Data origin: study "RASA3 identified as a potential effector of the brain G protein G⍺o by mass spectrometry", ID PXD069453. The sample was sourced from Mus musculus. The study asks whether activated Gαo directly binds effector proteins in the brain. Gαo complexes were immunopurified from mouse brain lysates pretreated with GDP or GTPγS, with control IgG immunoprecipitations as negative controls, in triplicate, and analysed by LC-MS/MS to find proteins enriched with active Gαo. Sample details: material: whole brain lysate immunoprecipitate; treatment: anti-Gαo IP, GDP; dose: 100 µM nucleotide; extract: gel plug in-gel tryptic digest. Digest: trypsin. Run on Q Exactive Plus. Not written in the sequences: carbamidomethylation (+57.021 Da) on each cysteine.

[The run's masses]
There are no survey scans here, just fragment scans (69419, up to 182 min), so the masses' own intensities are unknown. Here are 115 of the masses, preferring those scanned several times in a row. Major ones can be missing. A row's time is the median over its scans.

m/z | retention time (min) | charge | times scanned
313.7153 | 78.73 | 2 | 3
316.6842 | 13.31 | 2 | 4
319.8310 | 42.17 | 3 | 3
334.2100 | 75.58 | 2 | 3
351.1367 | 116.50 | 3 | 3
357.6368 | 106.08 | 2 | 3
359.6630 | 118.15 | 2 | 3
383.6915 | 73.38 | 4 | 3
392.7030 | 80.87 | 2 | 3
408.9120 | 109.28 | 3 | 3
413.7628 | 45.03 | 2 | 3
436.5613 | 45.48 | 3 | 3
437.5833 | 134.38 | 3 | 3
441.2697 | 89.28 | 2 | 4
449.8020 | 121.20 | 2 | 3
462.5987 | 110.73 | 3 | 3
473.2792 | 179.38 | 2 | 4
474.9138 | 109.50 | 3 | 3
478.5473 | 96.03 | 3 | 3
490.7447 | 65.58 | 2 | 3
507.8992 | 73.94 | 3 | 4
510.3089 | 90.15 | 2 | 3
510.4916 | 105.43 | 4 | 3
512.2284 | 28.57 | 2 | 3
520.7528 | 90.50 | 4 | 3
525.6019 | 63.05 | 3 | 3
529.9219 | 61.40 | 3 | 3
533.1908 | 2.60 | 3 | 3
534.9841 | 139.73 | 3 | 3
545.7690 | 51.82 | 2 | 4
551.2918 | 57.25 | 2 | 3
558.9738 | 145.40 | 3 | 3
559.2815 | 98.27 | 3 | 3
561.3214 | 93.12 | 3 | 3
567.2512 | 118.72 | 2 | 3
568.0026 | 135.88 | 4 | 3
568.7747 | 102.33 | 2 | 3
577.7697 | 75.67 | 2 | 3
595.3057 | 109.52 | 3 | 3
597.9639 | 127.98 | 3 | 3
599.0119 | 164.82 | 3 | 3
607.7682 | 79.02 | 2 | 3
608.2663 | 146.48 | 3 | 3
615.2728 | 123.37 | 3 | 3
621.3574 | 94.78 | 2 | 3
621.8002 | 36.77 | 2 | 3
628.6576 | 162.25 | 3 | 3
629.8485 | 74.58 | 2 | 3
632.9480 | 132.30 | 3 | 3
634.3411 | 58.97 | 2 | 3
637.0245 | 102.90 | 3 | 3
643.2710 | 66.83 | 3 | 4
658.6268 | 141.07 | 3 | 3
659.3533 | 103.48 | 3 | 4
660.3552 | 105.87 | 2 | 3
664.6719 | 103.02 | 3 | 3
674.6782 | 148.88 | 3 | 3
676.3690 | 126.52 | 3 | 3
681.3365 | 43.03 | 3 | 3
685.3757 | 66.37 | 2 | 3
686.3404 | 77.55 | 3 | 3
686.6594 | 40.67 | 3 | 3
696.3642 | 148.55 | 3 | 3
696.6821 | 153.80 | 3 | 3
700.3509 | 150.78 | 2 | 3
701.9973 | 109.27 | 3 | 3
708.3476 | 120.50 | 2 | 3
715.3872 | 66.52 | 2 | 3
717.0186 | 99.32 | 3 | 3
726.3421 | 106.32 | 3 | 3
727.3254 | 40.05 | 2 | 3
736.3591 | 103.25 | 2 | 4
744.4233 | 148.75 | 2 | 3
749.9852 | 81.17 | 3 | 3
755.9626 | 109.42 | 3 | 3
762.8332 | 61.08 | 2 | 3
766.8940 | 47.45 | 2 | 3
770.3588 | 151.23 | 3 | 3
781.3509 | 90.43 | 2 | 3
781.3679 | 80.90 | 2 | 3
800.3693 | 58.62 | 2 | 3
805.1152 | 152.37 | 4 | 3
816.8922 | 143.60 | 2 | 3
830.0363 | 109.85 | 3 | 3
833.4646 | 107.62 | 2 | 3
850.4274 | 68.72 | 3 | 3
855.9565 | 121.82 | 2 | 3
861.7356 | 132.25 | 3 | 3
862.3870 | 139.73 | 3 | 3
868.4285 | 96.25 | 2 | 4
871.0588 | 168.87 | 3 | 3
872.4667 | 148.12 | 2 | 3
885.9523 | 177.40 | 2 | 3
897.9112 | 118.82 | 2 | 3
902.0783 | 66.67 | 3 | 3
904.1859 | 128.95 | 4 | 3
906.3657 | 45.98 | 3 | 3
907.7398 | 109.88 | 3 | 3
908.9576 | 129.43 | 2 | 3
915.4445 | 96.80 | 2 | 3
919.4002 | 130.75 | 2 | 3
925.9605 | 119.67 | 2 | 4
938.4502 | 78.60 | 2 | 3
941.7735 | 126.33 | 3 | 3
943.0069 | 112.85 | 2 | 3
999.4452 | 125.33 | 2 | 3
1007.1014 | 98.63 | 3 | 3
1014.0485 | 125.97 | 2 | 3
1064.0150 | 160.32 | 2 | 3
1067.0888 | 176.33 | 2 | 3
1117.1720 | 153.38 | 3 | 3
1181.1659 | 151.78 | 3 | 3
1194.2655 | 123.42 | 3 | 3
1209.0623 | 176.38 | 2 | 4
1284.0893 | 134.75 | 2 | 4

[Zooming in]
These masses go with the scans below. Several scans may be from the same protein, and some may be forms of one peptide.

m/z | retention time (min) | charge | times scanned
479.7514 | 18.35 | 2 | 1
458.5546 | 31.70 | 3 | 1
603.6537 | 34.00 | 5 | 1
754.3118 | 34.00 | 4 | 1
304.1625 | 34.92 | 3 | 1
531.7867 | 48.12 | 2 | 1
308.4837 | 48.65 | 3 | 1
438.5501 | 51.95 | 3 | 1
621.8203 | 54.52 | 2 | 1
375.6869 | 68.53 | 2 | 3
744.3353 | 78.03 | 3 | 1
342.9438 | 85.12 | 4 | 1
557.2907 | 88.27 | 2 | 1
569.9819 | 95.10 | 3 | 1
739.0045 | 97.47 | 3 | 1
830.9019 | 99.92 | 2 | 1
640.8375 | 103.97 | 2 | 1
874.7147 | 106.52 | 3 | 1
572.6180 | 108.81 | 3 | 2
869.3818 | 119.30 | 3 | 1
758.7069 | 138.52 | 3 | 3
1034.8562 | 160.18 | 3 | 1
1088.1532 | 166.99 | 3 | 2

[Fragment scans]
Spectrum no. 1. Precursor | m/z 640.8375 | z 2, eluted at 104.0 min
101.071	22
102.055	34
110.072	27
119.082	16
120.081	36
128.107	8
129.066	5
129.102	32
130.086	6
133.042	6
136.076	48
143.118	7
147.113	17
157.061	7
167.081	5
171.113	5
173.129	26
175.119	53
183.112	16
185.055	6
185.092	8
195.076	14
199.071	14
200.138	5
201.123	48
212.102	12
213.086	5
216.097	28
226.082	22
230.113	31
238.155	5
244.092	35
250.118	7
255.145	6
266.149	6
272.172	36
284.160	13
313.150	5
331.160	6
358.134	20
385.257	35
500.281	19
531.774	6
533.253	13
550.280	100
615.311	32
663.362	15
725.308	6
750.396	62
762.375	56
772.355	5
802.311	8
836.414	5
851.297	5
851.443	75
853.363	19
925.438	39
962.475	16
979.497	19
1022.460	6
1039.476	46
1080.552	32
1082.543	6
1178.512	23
Interpretation: VTTQTSLPMFR
Estimated confidence: firm
Protein: Sorting nexin-1 (Snx1, Q9WV80)
Marked peaks:
mz,ion
101.07,immonium Q
120.08,immonium F
173.13,a(2)
175.12,y(1)
183.11,b(2)-H2O
201.12,b(2)
284.16,b(3)-H2O
313.15,int(TTQ-H2O)
331.16,int(TTQ)
531.77,y(9)-H2O 2+
533.25,y(4)-NH3
550.28,y(4)
663.36,y(5)
750.40,y(6)
851.44,y(7)
962.48,y(8)-NH3
979.50,y(8)
1080.55,y(9)

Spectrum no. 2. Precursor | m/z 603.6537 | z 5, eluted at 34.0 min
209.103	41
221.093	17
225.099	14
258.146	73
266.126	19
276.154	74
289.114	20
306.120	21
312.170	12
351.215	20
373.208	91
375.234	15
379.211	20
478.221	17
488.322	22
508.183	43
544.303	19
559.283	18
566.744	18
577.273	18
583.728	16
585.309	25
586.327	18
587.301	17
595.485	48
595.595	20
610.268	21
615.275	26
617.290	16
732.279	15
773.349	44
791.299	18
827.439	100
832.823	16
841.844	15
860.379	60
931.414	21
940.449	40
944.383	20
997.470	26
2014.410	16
Interpretation: (-17.03)-QGHSDSHYSSHSSSNTLSSNASSAHSDEK
Estimated confidence: good
Protein: Signal-induced proliferation-associated 1-like protein 1 (Sipa1l1, Q8C0T5)
Marked peaks:
mz,ion
258.15,y(2)-H2O
276.15,y(2)
289.11,int(SSN)
306.12,b(3)
478.22,y(4)
508.18,b(5)
566.74,y(11) 2+
610.27,y(12) 2+
615.28,y(5)
732.28,b(7)
773.35,y(7)
791.30,b(15) 2+
832.82,b(16)-H2O 2+
860.38,y(8)
931.41,y(9)

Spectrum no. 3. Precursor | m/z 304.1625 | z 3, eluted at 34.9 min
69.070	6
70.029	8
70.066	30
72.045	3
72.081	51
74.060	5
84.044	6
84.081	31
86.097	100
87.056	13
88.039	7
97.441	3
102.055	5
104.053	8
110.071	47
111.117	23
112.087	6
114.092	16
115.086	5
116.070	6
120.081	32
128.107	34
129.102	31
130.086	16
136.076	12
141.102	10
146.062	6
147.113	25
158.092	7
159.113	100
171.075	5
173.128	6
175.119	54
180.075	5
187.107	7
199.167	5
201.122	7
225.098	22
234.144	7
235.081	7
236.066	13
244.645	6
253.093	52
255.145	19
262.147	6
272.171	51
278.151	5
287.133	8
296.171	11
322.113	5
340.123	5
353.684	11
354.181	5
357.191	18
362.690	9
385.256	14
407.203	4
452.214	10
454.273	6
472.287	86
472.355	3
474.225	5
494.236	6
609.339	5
Interpretation: SVDHSIPR
Estimated confidence: firm
Protein: Supervillin (Svil, Q8K4L3)
Marked peaks:
mz,ion
70.07,immonium P
72.08,immonium V
86.10,immonium L/I
88.04,immonium D
110.07,immonium H
112.09,immonium R-NH3
158.09,y(1)-NH3
159.11,a(2)
173.13,int(SI-CO)
175.12,y(1)
187.11,b(2)
201.12,int(SI)
225.10,int(HS)
253.09,int(DH)
255.15,y(2)-NH3
272.17,y(2)
296.17,y(5)-H2O 2+
322.11,int(DHS-H2O)
340.12,int(DHS)
353.68,y(6)-H2O 2+
362.69,y(6) 2+
385.26,y(3)
454.27,y(4)-H2O
472.29,y(4)
609.34,y(5)

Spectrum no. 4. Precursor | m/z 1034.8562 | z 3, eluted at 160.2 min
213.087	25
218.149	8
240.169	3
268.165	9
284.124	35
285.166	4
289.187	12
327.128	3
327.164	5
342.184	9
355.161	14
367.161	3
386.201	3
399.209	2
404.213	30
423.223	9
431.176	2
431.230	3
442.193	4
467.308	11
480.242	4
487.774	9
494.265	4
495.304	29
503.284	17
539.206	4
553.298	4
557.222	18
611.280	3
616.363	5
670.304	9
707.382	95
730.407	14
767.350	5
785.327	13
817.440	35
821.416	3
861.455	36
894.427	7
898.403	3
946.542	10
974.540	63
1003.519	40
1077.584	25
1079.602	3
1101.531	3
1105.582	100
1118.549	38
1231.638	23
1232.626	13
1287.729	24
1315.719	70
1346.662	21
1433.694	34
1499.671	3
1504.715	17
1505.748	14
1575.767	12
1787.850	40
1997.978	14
Interpretation: RQPIPDPGLMPLPDAASDLDWSNLVDAAK
Estimated confidence: firm
Protein: Signal-induced proliferation-associated 1-like protein 1 (Sipa1l1, Q8C0T5)
Marked peaks:
mz,ion
213.09,int(PD)
218.15,y(2)
268.17,int(PGL)
284.12,int(PDA)
285.17,b(2)
289.19,y(3)
342.18,int(LMP)
355.16,int(PDAA)
367.16,int(PDPG)
386.20,y(4)-H2O
404.21,y(4)
423.22,int(PIPD)
431.18,int(SDLD)
431.23,b(8) 2+
442.19,int(PDAAS)
467.31,a(4)
480.24,int(PDPGL)
487.77,b(9) 2+
495.30,b(4)
503.28,y(5)
553.30,b(10) 2+
557.22,int(PDAASD)
616.36,y(6)
707.38,b(6)
730.41,y(7)
817.44,y(8)
861.46,b(8)
894.43,y(17) 2+
946.54,a(9)
974.54,b(9)
1003.52,y(9)
1077.58,a(10)
1101.53,y(10)-NH3
1105.58,b(10)
1118.55,y(10)
1231.64,y(11)
1287.73,a(12)
1315.72,b(12)
1346.66,y(12)
1433.69,y(13)
1504.72,y(14)
1575.77,y(15)
1787.85,y(17)
1997.98,y(19)

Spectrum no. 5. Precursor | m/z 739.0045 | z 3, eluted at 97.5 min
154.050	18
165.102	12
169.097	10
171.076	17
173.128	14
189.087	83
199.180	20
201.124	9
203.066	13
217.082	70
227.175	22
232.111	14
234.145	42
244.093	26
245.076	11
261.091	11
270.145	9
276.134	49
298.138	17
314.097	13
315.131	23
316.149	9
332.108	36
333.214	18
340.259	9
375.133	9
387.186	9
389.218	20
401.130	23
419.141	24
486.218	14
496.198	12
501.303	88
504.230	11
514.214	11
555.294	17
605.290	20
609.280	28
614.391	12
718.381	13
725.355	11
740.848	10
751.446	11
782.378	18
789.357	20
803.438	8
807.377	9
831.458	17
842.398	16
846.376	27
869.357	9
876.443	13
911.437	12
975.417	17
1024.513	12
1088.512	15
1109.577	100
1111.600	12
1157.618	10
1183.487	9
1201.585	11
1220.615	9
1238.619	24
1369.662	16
Interpretation: SEDSLADQMEPTCHLPAVSK
Estimated confidence: firm
Protein: Signal-induced proliferation-associated 1-like protein 1 (Sipa1l1, Q8C0T5)
Marked peaks:
mz,ion
169.10,int(PA)
173.13,int(SL-CO)
189.09,a(2)
201.12,int(SL)
203.07,int(DS)
217.08,b(2)
234.15,y(2)
244.09,int(DQ)
245.08,int(ED)
261.09,int(ME)
298.14,int(DSL-H2O)
314.10,b(3)-H2O
315.13,int(ADQ)
316.15,int(DSL)
332.11,b(3)
333.21,y(3)
375.13,int(DQM)
387.19,int(DSLA)
401.13,b(4)-H2O
419.14,b(4)
496.20,int(PTCH)
501.30,y(5)
514.21,b(5)-H2O
555.29,y(10) 2+
609.28,int(PTCHL)
614.39,y(6)
740.85,y(13)-NH3 2+
751.45,y(7)
842.40,y(15) 2+
1109.58,y(10)
1220.62,y(11)-H2O
1238.62,y(11)
1369.66,y(12)

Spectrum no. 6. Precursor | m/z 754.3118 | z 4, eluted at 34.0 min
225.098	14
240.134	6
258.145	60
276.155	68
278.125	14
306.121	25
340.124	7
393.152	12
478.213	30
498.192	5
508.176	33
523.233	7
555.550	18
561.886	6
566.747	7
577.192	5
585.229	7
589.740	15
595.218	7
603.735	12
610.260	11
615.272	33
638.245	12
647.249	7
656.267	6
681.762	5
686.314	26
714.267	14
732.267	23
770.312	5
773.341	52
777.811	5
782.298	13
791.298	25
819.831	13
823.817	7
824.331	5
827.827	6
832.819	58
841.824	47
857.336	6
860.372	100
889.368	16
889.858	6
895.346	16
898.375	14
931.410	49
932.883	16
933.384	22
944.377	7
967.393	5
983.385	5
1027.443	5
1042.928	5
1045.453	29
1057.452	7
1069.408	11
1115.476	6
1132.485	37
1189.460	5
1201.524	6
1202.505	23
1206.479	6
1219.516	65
The same neutral mass as scan 2, in a different charge state and at about the same time. Shared peaks include that scan's y(2), y(4), y(5), y(7), y(8), y(9), y(11) 2+ and y(12) 2+.
Interpretation: (-17.03)-QGHSDSHYSSHSSSNTLSSNASSAHSDEK
Estimated confidence: firm
Protein: Signal-induced proliferation-associated 1-like protein 1 (Sipa1l1, Q8C0T5)
Marked peaks:
mz,ion
225.10,int(HS)
258.15,y(2)-H2O
276.16,y(2)
278.13,a(3)
306.12,b(3)
340.12,int(HSD)
393.15,b(4)
478.21,y(4)
508.18,b(5)
523.23,y(10) 2+
566.75,y(11) 2+
577.19,b(6)-H2O
595.22,b(6)
603.74,b(11) 2+
610.26,y(12) 2+
615.27,y(5)
638.25,b(12)-H2O 2+
647.25,b(12) 2+
681.76,b(13)-H2O 2+
686.31,y(6)
714.27,b(7)-H2O
732.27,b(7)
773.34,y(7)
782.30,b(15)-H2O 2+
791.30,b(15) 2+
832.82,b(16)-H2O 2+
841.82,b(16) 2+
860.37,y(8)
889.37,b(17)-H2O 2+
889.86,b(17)-NH3 2+
895.35,b(8)
898.38,b(17) 2+
931.41,y(9)
932.88,b(18)-H2O 2+
933.38,b(18)-NH3 2+
1027.44,y(10)-H2O
1045.45,y(10)
1069.41,b(10)
1115.48,y(11)-NH3
1132.49,y(11)
1201.52,y(12)-H2O
1202.51,y(12)-NH3
1219.52,y(12)

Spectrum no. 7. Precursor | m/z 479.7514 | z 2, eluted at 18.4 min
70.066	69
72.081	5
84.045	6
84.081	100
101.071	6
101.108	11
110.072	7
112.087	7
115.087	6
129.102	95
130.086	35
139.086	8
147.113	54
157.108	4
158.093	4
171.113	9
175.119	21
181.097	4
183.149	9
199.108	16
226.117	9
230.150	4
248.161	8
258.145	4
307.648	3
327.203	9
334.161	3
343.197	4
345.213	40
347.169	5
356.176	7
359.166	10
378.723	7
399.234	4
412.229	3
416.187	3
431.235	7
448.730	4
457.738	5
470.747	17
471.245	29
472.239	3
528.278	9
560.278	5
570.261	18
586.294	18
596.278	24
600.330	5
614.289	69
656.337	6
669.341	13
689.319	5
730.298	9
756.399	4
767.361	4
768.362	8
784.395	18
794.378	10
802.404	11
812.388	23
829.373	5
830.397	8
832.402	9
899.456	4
Interpretation: SDRGPTPTK
Estimated confidence: firm
Protein: Signal-induced proliferation-associated 1-like protein 1 (Sipa1l1, Q8C0T5)
Marked peaks:
mz,ion
70.07,immonium P
84.08,immonium K-NH3
101.11,immonium K
112.09,immonium R-NH3
129.10,y(1)-H2O
130.09,y(1)-NH3
147.11,y(1)
171.11,int(PT-CO)
181.10,int(PT-H2O)
199.11,int(PT)
230.15,y(2)-H2O
248.16,y(2)
307.65,b(6) 2+
327.20,y(3)-H2O
345.21,y(3)
347.17,b(7)-H2O 2+
356.18,b(7) 2+
359.17,b(3)
378.72,y(7) 2+
412.23,int(RGPT)
416.19,b(4)
470.75,precursor-H2O 2+
586.29,a(6)
596.28,b(6)-H2O
600.33,y(6)
614.29,b(6)
784.40,a(8)
794.38,b(8)-H2O
812.39,b(8)

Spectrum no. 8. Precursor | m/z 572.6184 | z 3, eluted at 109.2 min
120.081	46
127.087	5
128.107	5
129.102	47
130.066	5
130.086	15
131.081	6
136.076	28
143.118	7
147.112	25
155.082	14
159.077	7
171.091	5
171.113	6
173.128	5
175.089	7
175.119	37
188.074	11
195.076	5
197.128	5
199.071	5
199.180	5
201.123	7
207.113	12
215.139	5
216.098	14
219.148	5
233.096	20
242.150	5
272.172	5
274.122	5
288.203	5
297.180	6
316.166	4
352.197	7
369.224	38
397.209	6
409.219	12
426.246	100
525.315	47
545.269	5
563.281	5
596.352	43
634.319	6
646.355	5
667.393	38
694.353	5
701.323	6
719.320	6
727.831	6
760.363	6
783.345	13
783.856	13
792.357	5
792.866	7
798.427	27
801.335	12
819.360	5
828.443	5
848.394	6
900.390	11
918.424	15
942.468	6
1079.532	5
Interpretation: SQN(+0.98)GSLGSSVMAAVGPPR
Estimated confidence: good
Protein: Signal-induced proliferation-associated 1-like protein 1 (Sipa1l1, Q8C0T5)
Marked peaks:
mz,ion
127.09,int(GP-CO)
143.12,int(LG-CO)
155.08,int(GP)
171.11,int(LG)
173.13,int(SL-CO)
175.12,y(1)
199.07,b(2)-NH3
201.12,int(SL)
216.10,b(2)
242.15,int(AAV)
272.17,y(2)
274.12,int(MAA)
352.20,y(3)-NH3
369.22,y(3)
409.22,y(4)-NH3
426.25,y(4)
525.32,y(5)
596.35,y(6)
667.39,y(7)
798.43,y(8)
801.34,b(9)-H2O
819.36,b(9)
918.42,b(10)

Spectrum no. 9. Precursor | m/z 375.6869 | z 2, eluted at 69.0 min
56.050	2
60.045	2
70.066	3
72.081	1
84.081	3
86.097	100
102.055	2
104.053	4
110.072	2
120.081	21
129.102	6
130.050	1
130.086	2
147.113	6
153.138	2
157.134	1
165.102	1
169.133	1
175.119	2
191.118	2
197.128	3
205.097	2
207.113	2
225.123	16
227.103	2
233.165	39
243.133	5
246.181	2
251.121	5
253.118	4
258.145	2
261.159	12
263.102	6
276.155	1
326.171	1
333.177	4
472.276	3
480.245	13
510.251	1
Interpretation: unknown

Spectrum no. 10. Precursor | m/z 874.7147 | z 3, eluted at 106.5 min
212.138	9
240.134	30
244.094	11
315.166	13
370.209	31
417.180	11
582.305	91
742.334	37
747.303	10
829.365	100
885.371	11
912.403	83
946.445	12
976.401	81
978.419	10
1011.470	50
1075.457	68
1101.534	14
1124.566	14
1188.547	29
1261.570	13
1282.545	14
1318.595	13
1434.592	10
Interpretation: GSLGMDQGDDKSNELVM(+15.99)SCPYFR
Estimated confidence: good
Protein: Signal-induced proliferation-associated 1-like protein 1 (Sipa1l1, Q8C0T5)
Marked peaks:
mz,ion
240.13,b(3)-H2O
244.09,int(DQ)
315.17,b(4)
417.18,int(LGMD)
582.31,y(4)
742.33,y(5)
829.37,y(6)
912.40,y(7)-CH4SO
976.40,y(7)
1011.47,y(8)-CH4SO
1075.46,y(8)
1188.55,y(9)
1434.59,b(14)

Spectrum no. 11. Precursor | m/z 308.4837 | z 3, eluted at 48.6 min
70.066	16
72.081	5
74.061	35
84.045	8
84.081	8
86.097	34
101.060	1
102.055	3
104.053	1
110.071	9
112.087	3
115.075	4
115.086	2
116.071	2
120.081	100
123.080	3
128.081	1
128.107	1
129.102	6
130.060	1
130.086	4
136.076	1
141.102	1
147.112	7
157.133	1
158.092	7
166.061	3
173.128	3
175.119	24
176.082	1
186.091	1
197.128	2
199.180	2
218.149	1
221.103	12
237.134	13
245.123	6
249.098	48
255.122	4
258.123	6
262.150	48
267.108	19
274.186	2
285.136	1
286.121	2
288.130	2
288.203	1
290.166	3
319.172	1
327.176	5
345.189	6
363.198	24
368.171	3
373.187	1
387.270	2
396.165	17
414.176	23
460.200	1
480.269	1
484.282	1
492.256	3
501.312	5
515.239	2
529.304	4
Interpretation: EHFFTSR
Estimated confidence: good
Protein: Signal-induced proliferation-associated 1-like protein 1 (Sipa1l1, Q8C0T5)
Marked peaks:
mz,ion
74.06,immonium T
84.05,immonium E-H2O
102.06,a(1)
110.07,immonium H
112.09,immonium R-NH3
120.08,immonium F
158.09,y(1)-NH3
175.12,y(1)
245.12,y(2)-NH3
249.10,b(2)-H2O
262.15,y(2)
267.11,b(2)
285.14,int(HF)
345.19,y(3)-H2O
363.20,y(3)
396.17,b(3)-H2O
414.18,b(3)
492.26,y(4)-H2O

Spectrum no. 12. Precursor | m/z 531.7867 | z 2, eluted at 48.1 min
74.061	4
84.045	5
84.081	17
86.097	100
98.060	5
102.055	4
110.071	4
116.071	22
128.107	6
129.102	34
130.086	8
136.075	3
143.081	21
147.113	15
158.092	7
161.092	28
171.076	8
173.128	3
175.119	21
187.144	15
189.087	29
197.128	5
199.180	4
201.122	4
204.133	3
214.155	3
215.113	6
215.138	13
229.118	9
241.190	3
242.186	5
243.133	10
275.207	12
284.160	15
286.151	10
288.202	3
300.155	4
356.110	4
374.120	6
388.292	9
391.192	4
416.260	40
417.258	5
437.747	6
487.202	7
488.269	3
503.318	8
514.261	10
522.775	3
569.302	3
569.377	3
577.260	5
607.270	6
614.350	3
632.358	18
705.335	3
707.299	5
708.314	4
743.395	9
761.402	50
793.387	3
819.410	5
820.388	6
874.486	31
Interpretation: STIEEDLKK
Estimated confidence: firm
Protein: Signal-induced proliferation-associated 1-like protein 1 (Sipa1l1, Q8C0T5) (or a close relative)
Marked peaks:
mz,ion
74.06,immonium T
84.05,immonium E-H2O
84.08,immonium K-NH3
86.10,immonium L/I
102.06,immonium E
129.10,y(1)-H2O
130.09,y(1)-NH3
147.11,y(1)
161.09,a(2)
171.08,b(2)-H2O
187.14,int(TI-CO)
189.09,b(2)
197.13,int(TI-H2O)
201.12,int(DL-CO)
215.14,int(TI)
229.12,int(DL)
242.19,int(LK)
243.13,int(IE)
275.21,y(2)
284.16,b(3)-H2O
356.11,int(EED-H2O)
374.12,int(EED)
388.29,y(3)
437.75,y(7) 2+
487.20,int(IEED)
488.27,y(8) 2+
503.32,y(4)
614.35,y(5)-H2O
632.36,y(5)
743.40,y(6)-H2O
761.40,y(6)
874.49,y(7)

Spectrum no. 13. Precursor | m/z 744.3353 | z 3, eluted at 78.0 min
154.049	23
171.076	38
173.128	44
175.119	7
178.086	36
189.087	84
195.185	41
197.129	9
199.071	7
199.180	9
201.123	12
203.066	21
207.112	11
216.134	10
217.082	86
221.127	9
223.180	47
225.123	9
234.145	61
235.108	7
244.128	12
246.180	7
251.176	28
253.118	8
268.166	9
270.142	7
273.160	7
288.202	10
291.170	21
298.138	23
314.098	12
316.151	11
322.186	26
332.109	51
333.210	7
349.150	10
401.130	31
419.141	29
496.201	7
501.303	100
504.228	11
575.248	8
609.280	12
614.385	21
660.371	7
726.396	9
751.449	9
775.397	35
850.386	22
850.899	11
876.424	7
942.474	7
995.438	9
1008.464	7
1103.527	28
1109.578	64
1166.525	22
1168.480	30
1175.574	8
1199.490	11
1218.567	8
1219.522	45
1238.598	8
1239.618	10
Against scan 5, this peptide measures about 15.99 Da heavier. Shared peaks include that scan's b(3), b(4), y(2), y(3), y(5), y(6), y(7) and y(10). Shifted by that mass, divided by the ion's charge: that scan's y(15) 2+ to 850.39.
Interpretation: SEDSLADQM(+15.99)EPTCHLPAVSK
Estimated confidence: firm
Protein: Signal-induced proliferation-associated 1-like protein 1 (Sipa1l1, Q8C0T5)
Marked peaks:
mz,ion
173.13,int(SL-CO)
189.09,a(2)
199.07,b(2)-H2O
201.12,int(SL)
203.07,int(DS)
216.13,y(2)-H2O
217.08,b(2)
234.15,y(2)
268.17,int(PAV)
298.14,int(DSL-H2O)
314.10,b(3)-H2O
316.15,int(DSL)
332.11,b(3)
333.21,y(3)
401.13,b(4)-H2O
419.14,b(4)
496.20,int(PTCH)
501.30,y(5)
609.28,int(PTCHL)
614.39,y(6)
751.45,y(7)
850.39,y(15) 2+
1109.58,y(10)

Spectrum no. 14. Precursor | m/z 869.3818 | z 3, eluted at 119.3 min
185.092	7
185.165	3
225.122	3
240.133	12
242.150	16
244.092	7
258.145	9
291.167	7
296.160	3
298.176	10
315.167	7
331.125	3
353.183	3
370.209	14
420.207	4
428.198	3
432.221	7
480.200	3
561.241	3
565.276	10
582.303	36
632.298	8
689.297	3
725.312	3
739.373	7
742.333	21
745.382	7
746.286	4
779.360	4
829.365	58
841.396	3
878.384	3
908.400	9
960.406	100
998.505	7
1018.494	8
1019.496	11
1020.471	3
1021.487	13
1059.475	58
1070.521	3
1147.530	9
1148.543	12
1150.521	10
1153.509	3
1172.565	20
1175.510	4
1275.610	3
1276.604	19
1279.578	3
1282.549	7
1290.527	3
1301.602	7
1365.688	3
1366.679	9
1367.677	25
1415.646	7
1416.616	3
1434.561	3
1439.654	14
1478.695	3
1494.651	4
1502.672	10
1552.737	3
Compared with scan 10, the neutral mass is about 16.00 Da lighter. The peaks in common include scan 10's b(4), y(4), y(5) and y(6). Shifted by that mass: scan 10's y(7) to 960.41, y(8) to 1059.48, y(9) to 1172.57.
Interpretation: GSLGMDQGDDKSNELVMSCPYFR
Estimated confidence: firm
Protein: Signal-induced proliferation-associated 1-like protein 1 (Sipa1l1, Q8C0T5)
Marked peaks:
mz,ion
240.13,b(3)-H2O
244.09,int(DQ)
258.15,b(3)
315.17,b(4)
331.13,int(SNE)
428.20,b(5)-H2O
565.28,y(4)-NH3
582.30,y(4)
689.30,b(7)
725.31,y(5)-NH3
742.33,y(5)
829.37,y(6)
960.41,y(7)
1059.48,y(8)
1172.57,y(9)
1301.60,y(10)
1415.65,y(11)
1502.67,y(12)

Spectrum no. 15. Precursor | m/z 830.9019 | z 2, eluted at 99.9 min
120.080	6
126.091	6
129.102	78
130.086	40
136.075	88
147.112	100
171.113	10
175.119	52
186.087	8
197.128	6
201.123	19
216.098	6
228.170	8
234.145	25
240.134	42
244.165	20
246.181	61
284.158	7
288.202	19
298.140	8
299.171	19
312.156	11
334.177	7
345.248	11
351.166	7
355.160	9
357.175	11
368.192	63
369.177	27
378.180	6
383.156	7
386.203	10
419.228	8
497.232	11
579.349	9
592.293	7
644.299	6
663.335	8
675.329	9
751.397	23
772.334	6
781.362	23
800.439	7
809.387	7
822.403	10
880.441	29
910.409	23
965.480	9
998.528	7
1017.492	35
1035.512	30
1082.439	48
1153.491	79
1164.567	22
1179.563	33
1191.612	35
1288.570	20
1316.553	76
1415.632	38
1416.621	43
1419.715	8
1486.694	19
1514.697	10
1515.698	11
Interpretation: (-17.03)-QSIGQFHEGDAYVVK
Estimated confidence: firm
Protein: Supervillin (Svil, Q8K4L3)
Marked peaks:
mz,ion
120.08,immonium F
129.10,y(1)-H2O
130.09,y(1)-NH3
136.08,immonium Y
147.11,y(1)
171.11,int(IG)
186.09,int(GQ)
201.12,int(SI)
228.17,y(2)-H2O
246.18,y(2)
284.16,a(3)
299.17,int(IGQ)
312.16,b(3)
334.18,int(AYV)
345.25,y(3)
351.17,b(4)-H2O
369.18,b(4)
386.20,int(SIGQ)
497.23,b(5)
579.35,y(5)
644.30,b(6)
675.33,y(12) 2+
751.40,y(7)
781.36,b(7)
880.44,y(8)
910.41,b(8)
1017.49,y(9)
1082.44,b(10)
1153.49,b(11)
1164.57,y(10)
1316.55,b(12)
1415.63,b(13)
1486.69,a(14)
1514.70,b(14)
1515.70,b(14) isotope

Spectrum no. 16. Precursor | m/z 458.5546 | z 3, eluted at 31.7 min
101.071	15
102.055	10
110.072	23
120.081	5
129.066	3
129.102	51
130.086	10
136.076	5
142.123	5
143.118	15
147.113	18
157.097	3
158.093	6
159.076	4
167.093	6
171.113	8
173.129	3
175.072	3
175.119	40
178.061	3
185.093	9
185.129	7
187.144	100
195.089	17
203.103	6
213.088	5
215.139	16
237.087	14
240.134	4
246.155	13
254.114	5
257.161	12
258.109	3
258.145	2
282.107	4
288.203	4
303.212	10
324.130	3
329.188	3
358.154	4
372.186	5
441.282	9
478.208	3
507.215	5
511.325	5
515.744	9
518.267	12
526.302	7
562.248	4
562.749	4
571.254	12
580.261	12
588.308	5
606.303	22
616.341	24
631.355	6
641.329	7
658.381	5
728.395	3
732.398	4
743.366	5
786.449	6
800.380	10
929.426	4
Interpretation: TLETEGHGMDRK
Estimated confidence: firm
Protein: Signal-induced proliferation-associated 1-like protein 1 (Sipa1l1, Q8C0T5)
Marked peaks:
mz,ion
102.06,immonium E
110.07,immonium H
129.10,y(1)-H2O
130.09,y(1)-NH3
147.11,y(1)
187.14,a(2)
215.14,b(2)
303.21,y(2)
324.13,int(EGH)
372.19,y(6) 2+
515.74,y(9) 2+
571.25,y(10)-H2O 2+
580.26,y(10) 2+
606.30,y(5)
743.37,y(6)
800.38,y(7)
929.43,y(8)

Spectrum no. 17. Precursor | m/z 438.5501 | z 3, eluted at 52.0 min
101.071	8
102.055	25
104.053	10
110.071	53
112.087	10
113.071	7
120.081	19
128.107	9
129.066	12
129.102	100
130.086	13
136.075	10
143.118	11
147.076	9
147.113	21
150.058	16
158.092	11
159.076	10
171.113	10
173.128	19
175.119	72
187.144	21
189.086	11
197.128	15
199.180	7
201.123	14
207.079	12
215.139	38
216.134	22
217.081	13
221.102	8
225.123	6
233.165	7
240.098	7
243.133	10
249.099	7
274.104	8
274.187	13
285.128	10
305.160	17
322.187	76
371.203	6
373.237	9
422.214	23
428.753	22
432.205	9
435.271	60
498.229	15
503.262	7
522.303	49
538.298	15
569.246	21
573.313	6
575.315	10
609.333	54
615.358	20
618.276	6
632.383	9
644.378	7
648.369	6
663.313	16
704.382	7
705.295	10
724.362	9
Interpretation: SKSETGDSSIFR
Estimated confidence: firm
Protein: Signal-induced proliferation-associated 1-like protein 1 (Sipa1l1, Q8C0T5)
Marked peaks:
mz,ion
102.06,immonium E
112.09,immonium R-NH3
120.08,immonium F
158.09,y(1)-NH3
175.12,y(1)
216.13,b(2)
274.10,int(TGD)
305.16,y(2)-NH3
322.19,y(2)
432.21,b(4)
435.27,y(3)
522.30,y(4)
609.33,y(5)
724.36,y(6)

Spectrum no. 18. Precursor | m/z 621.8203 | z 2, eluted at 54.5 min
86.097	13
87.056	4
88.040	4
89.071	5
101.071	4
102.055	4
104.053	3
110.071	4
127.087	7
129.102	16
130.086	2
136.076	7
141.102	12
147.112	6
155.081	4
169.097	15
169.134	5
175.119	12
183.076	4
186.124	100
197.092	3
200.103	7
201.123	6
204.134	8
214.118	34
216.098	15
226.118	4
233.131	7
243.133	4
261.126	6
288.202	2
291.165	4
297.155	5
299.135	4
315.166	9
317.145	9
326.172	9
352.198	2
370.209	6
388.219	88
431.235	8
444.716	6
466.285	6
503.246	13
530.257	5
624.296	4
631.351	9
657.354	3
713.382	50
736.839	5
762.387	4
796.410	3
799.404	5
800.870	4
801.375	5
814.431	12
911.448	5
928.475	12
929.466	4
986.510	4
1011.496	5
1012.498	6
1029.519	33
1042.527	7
Interpretation: NVTNTPIDPSGK
Estimated confidence: firm
Protein: Signal-induced proliferation-associated 1-like protein 1 (Sipa1l1, Q8C0T5)
Marked peaks:
mz,ion
86.10,immonium L/I
87.06,a(1)
88.04,immonium D
129.10,y(1)-H2O
130.09,y(1)-NH3
147.11,y(1)
186.12,a(2)
197.09,b(2)-NH3
201.12,int(VT)
204.13,y(2)
214.12,b(2)
216.10,int(TN)
291.17,y(3)
297.16,b(3)-H2O
299.14,int(TNT-H2O)
315.17,b(3)
317.15,int(TNT)
326.17,int(PID)
370.21,y(4)-H2O
388.22,y(4)
503.25,y(5)
530.26,b(5)
713.38,y(7)
814.43,y(8)
911.45,y(9)-NH3
928.48,y(9)
1012.50,y(10)-NH3
1029.52,y(10)

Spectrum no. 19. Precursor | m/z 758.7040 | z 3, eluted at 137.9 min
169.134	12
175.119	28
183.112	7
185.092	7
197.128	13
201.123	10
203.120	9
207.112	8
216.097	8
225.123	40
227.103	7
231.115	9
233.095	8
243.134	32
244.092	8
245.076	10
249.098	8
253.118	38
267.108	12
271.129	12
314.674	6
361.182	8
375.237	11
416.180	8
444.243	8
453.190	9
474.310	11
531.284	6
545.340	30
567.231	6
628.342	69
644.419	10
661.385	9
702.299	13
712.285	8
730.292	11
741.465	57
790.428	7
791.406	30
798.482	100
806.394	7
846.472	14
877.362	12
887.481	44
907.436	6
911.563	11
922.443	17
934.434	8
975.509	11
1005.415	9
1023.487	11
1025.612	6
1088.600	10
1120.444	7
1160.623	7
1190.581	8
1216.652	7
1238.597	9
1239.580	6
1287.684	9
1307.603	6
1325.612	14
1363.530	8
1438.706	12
Interpretation: EHWNYFGADENLGPVAVSIR
Estimated confidence: firm
Protein: Signal-induced proliferation-associated 1-like protein 1 (Sipa1l1, Q8C0T5)
Marked peaks:
mz,ion
175.12,y(1)
244.09,int(GAD)
249.10,b(2)-H2O
267.11,b(2)
375.24,y(3)
453.19,b(3)
474.31,y(4)
545.34,y(5)
567.23,b(4)
644.42,y(6)
702.30,a(5)
712.29,b(5)-H2O
730.29,b(5)
741.47,y(7)
798.48,y(8)
877.36,b(6)
911.56,y(9)
1005.42,b(8)
1025.61,y(10)
1120.44,b(9)
1363.53,b(11)

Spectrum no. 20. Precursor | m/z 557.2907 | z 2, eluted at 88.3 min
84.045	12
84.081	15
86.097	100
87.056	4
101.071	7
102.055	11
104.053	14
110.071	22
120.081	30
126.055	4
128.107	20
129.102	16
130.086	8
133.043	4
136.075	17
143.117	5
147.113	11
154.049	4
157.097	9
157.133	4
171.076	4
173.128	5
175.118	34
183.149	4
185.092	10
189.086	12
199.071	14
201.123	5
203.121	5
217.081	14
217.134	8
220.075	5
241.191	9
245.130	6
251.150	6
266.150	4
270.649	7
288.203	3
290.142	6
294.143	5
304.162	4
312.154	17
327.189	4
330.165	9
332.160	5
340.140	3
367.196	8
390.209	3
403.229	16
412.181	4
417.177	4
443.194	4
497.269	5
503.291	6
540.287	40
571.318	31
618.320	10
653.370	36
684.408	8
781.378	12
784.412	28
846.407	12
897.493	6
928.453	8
Interpretation: ESLMLHLDR
Estimated confidence: firm
Protein: Signal-induced proliferation-associated 1-like protein 1 (Sipa1l1, Q8C0T5)
Marked peaks:
mz,ion
84.05,immonium E-H2O
86.10,immonium L/I
102.06,a(1)
104.05,immonium M
110.07,immonium H
173.13,int(SL-CO)
175.12,y(1)
189.09,a(2)
199.07,b(2)-H2O
201.12,int(SL)
217.08,b(2)
217.13,int(LM-CO)
245.13,int(LM)
251.15,int(LH)
270.65,y(4) 2+
290.14,y(2)
312.15,b(3)-H2O
327.19,y(5) 2+
330.17,b(3)
332.16,int(SLM)
403.23,y(3)
443.19,b(4)-H2O
540.29,y(4)
653.37,y(5)
784.41,y(6)
897.49,y(7)

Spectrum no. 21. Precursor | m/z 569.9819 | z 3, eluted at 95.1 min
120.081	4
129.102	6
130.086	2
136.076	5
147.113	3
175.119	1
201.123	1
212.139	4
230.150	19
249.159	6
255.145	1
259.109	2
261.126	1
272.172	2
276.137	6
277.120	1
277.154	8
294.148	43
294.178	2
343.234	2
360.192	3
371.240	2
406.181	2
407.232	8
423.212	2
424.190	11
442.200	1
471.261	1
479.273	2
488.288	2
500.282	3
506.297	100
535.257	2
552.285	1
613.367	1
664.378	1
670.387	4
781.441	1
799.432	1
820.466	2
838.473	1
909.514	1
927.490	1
Interpretation: EVSRPIVGAEGLEVPR
Estimated confidence: good
Protein: Actin filament-associated protein 1-like 1 (Afap1l1, Q8BZI0)
Marked peaks:
mz,ion
175.12,y(1)
201.12,a(2)
255.15,y(2)-NH3
272.17,y(2)
371.24,y(3)
500.28,y(4)
613.37,y(5)
664.38,b(6)-H2O
670.39,y(6)
799.43,y(7)
820.47,b(8)-H2O
838.47,b(8)
909.51,b(9)
927.49,y(9)

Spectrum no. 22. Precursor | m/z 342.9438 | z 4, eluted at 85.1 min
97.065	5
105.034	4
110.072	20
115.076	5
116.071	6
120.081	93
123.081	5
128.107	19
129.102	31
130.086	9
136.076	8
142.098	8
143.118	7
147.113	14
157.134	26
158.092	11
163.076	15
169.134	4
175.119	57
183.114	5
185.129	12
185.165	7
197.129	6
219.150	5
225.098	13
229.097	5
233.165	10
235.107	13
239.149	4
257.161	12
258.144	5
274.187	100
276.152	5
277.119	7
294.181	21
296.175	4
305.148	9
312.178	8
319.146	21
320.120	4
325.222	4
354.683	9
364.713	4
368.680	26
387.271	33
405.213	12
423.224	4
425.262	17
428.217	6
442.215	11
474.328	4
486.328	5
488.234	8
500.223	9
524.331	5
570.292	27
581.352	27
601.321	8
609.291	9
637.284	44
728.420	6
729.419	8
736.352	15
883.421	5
Interpretation: SHFQHVFVIVR
Estimated confidence: firm
Protein: Signal-induced proliferation-associated 1-like protein 1 (Sipa1l1, Q8C0T5)
Marked peaks:
mz,ion
110.07,immonium H
120.08,immonium F
158.09,y(1)-NH3
175.12,y(1)
225.10,b(2)
257.16,y(2)-NH3
274.19,y(2)
319.15,b(5) 2+
368.68,b(6) 2+
387.27,y(3)
442.22,b(7) 2+
500.22,b(4)
609.29,a(5)
637.28,b(5)
736.35,b(6)
883.42,b(7)

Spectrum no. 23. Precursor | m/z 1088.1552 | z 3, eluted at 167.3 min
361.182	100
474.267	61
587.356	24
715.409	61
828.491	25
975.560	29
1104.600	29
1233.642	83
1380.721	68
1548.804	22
Interpretation: AGQSTEEEM(+15.99)YNNESAGPAFEEFLQLLGER
Estimated confidence: good
Protein: Signal-induced proliferation-associated 1-like protein 1 (Sipa1l1, Q8C0T5)
Marked peaks:
mz,ion
361.18,y(3)
474.27,y(4)
587.36,y(5)
715.41,y(6)
828.49,y(7)
975.56,y(8)
1104.60,y(9)
1233.64,y(10)
1380.72,y(11)
1548.80,y(13)

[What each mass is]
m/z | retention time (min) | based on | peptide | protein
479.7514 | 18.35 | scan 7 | SDRGPTPTK | Sipa1l1
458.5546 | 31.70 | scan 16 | TLETEGHGMDRK | Sipa1l1
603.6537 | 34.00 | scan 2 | (-17.03)-QGHSDSHYSSHSSSNTLSSNASSAHSDEK | Sipa1l1
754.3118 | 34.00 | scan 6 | (-17.03)-QGHSDSHYSSHSSSNTLSSNASSAHSDEK | Sipa1l1
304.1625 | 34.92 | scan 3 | SVDHSIPR | Svil
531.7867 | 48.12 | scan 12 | STIEEDLKK | Sipa1l1 (or a close relative)
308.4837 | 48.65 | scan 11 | EHFFTSR | Sipa1l1
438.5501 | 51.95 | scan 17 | SKSETGDSSIFR | Sipa1l1
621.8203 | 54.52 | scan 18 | NVTNTPIDPSGK | Sipa1l1
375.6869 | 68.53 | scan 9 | unlabelled | -
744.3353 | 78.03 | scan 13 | SEDSLADQM(+15.99)EPTCHLPAVSK | Sipa1l1
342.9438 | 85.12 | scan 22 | SHFQHVFVIVR | Sipa1l1
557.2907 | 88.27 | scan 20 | ESLMLHLDR | Sipa1l1
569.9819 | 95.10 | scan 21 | EVSRPIVGAEGLEVPR | Afap1l1
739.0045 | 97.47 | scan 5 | SEDSLADQMEPTCHLPAVSK | Sipa1l1
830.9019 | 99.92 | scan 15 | (-17.03)-QSIGQFHEGDAYVVK | Svil
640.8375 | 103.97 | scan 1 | VTTQTSLPMFR | Snx1
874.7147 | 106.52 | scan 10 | GSLGMDQGDDKSNELVM(+15.99)SCPYFR | Sipa1l1
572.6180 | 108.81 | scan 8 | SQN(+0.98)GSLGSSVMAAVGPPR | Sipa1l1
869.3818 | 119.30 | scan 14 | GSLGMDQGDDKSNELVMSCPYFR | Sipa1l1
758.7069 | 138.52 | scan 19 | EHWNYFGADENLGPVAVSIR | Sipa1l1
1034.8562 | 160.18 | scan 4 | RQPIPDPGLMPLPDAASDLDWSNLVDAAK | Sipa1l1
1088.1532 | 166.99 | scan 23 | AGQSTEEEM(+15.99)YNNESAGPAFEEFLQLLGER | Sipa1l1

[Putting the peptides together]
- Scans 2, 4, 5, 6, 7, 8, 10, 11, 12, 13, 14, 16, 17, 18, 19, 20, 22 and 23: 15 peptides of Signal-induced proliferation-associated 1-like protein 1 (Sipa1l1, Q8C0T5). These scans cover residues 41-58, 234-242, 286-297, 396-418, 468-476, 500-519, 620-648, 730-740, 820-831, 1207-1226, 1253-1281, 1355-1366, 1514-1522, 1574-1580 and 1638-1666 of its 1782 residues. 1 of the peptides could also come from a close relative.
- Scans 3 and 15: 2 peptides of Supervillin (Svil, Q8K4L3). These scans cover residues 1270-1277 and 1726-1740 of its 2170 residues.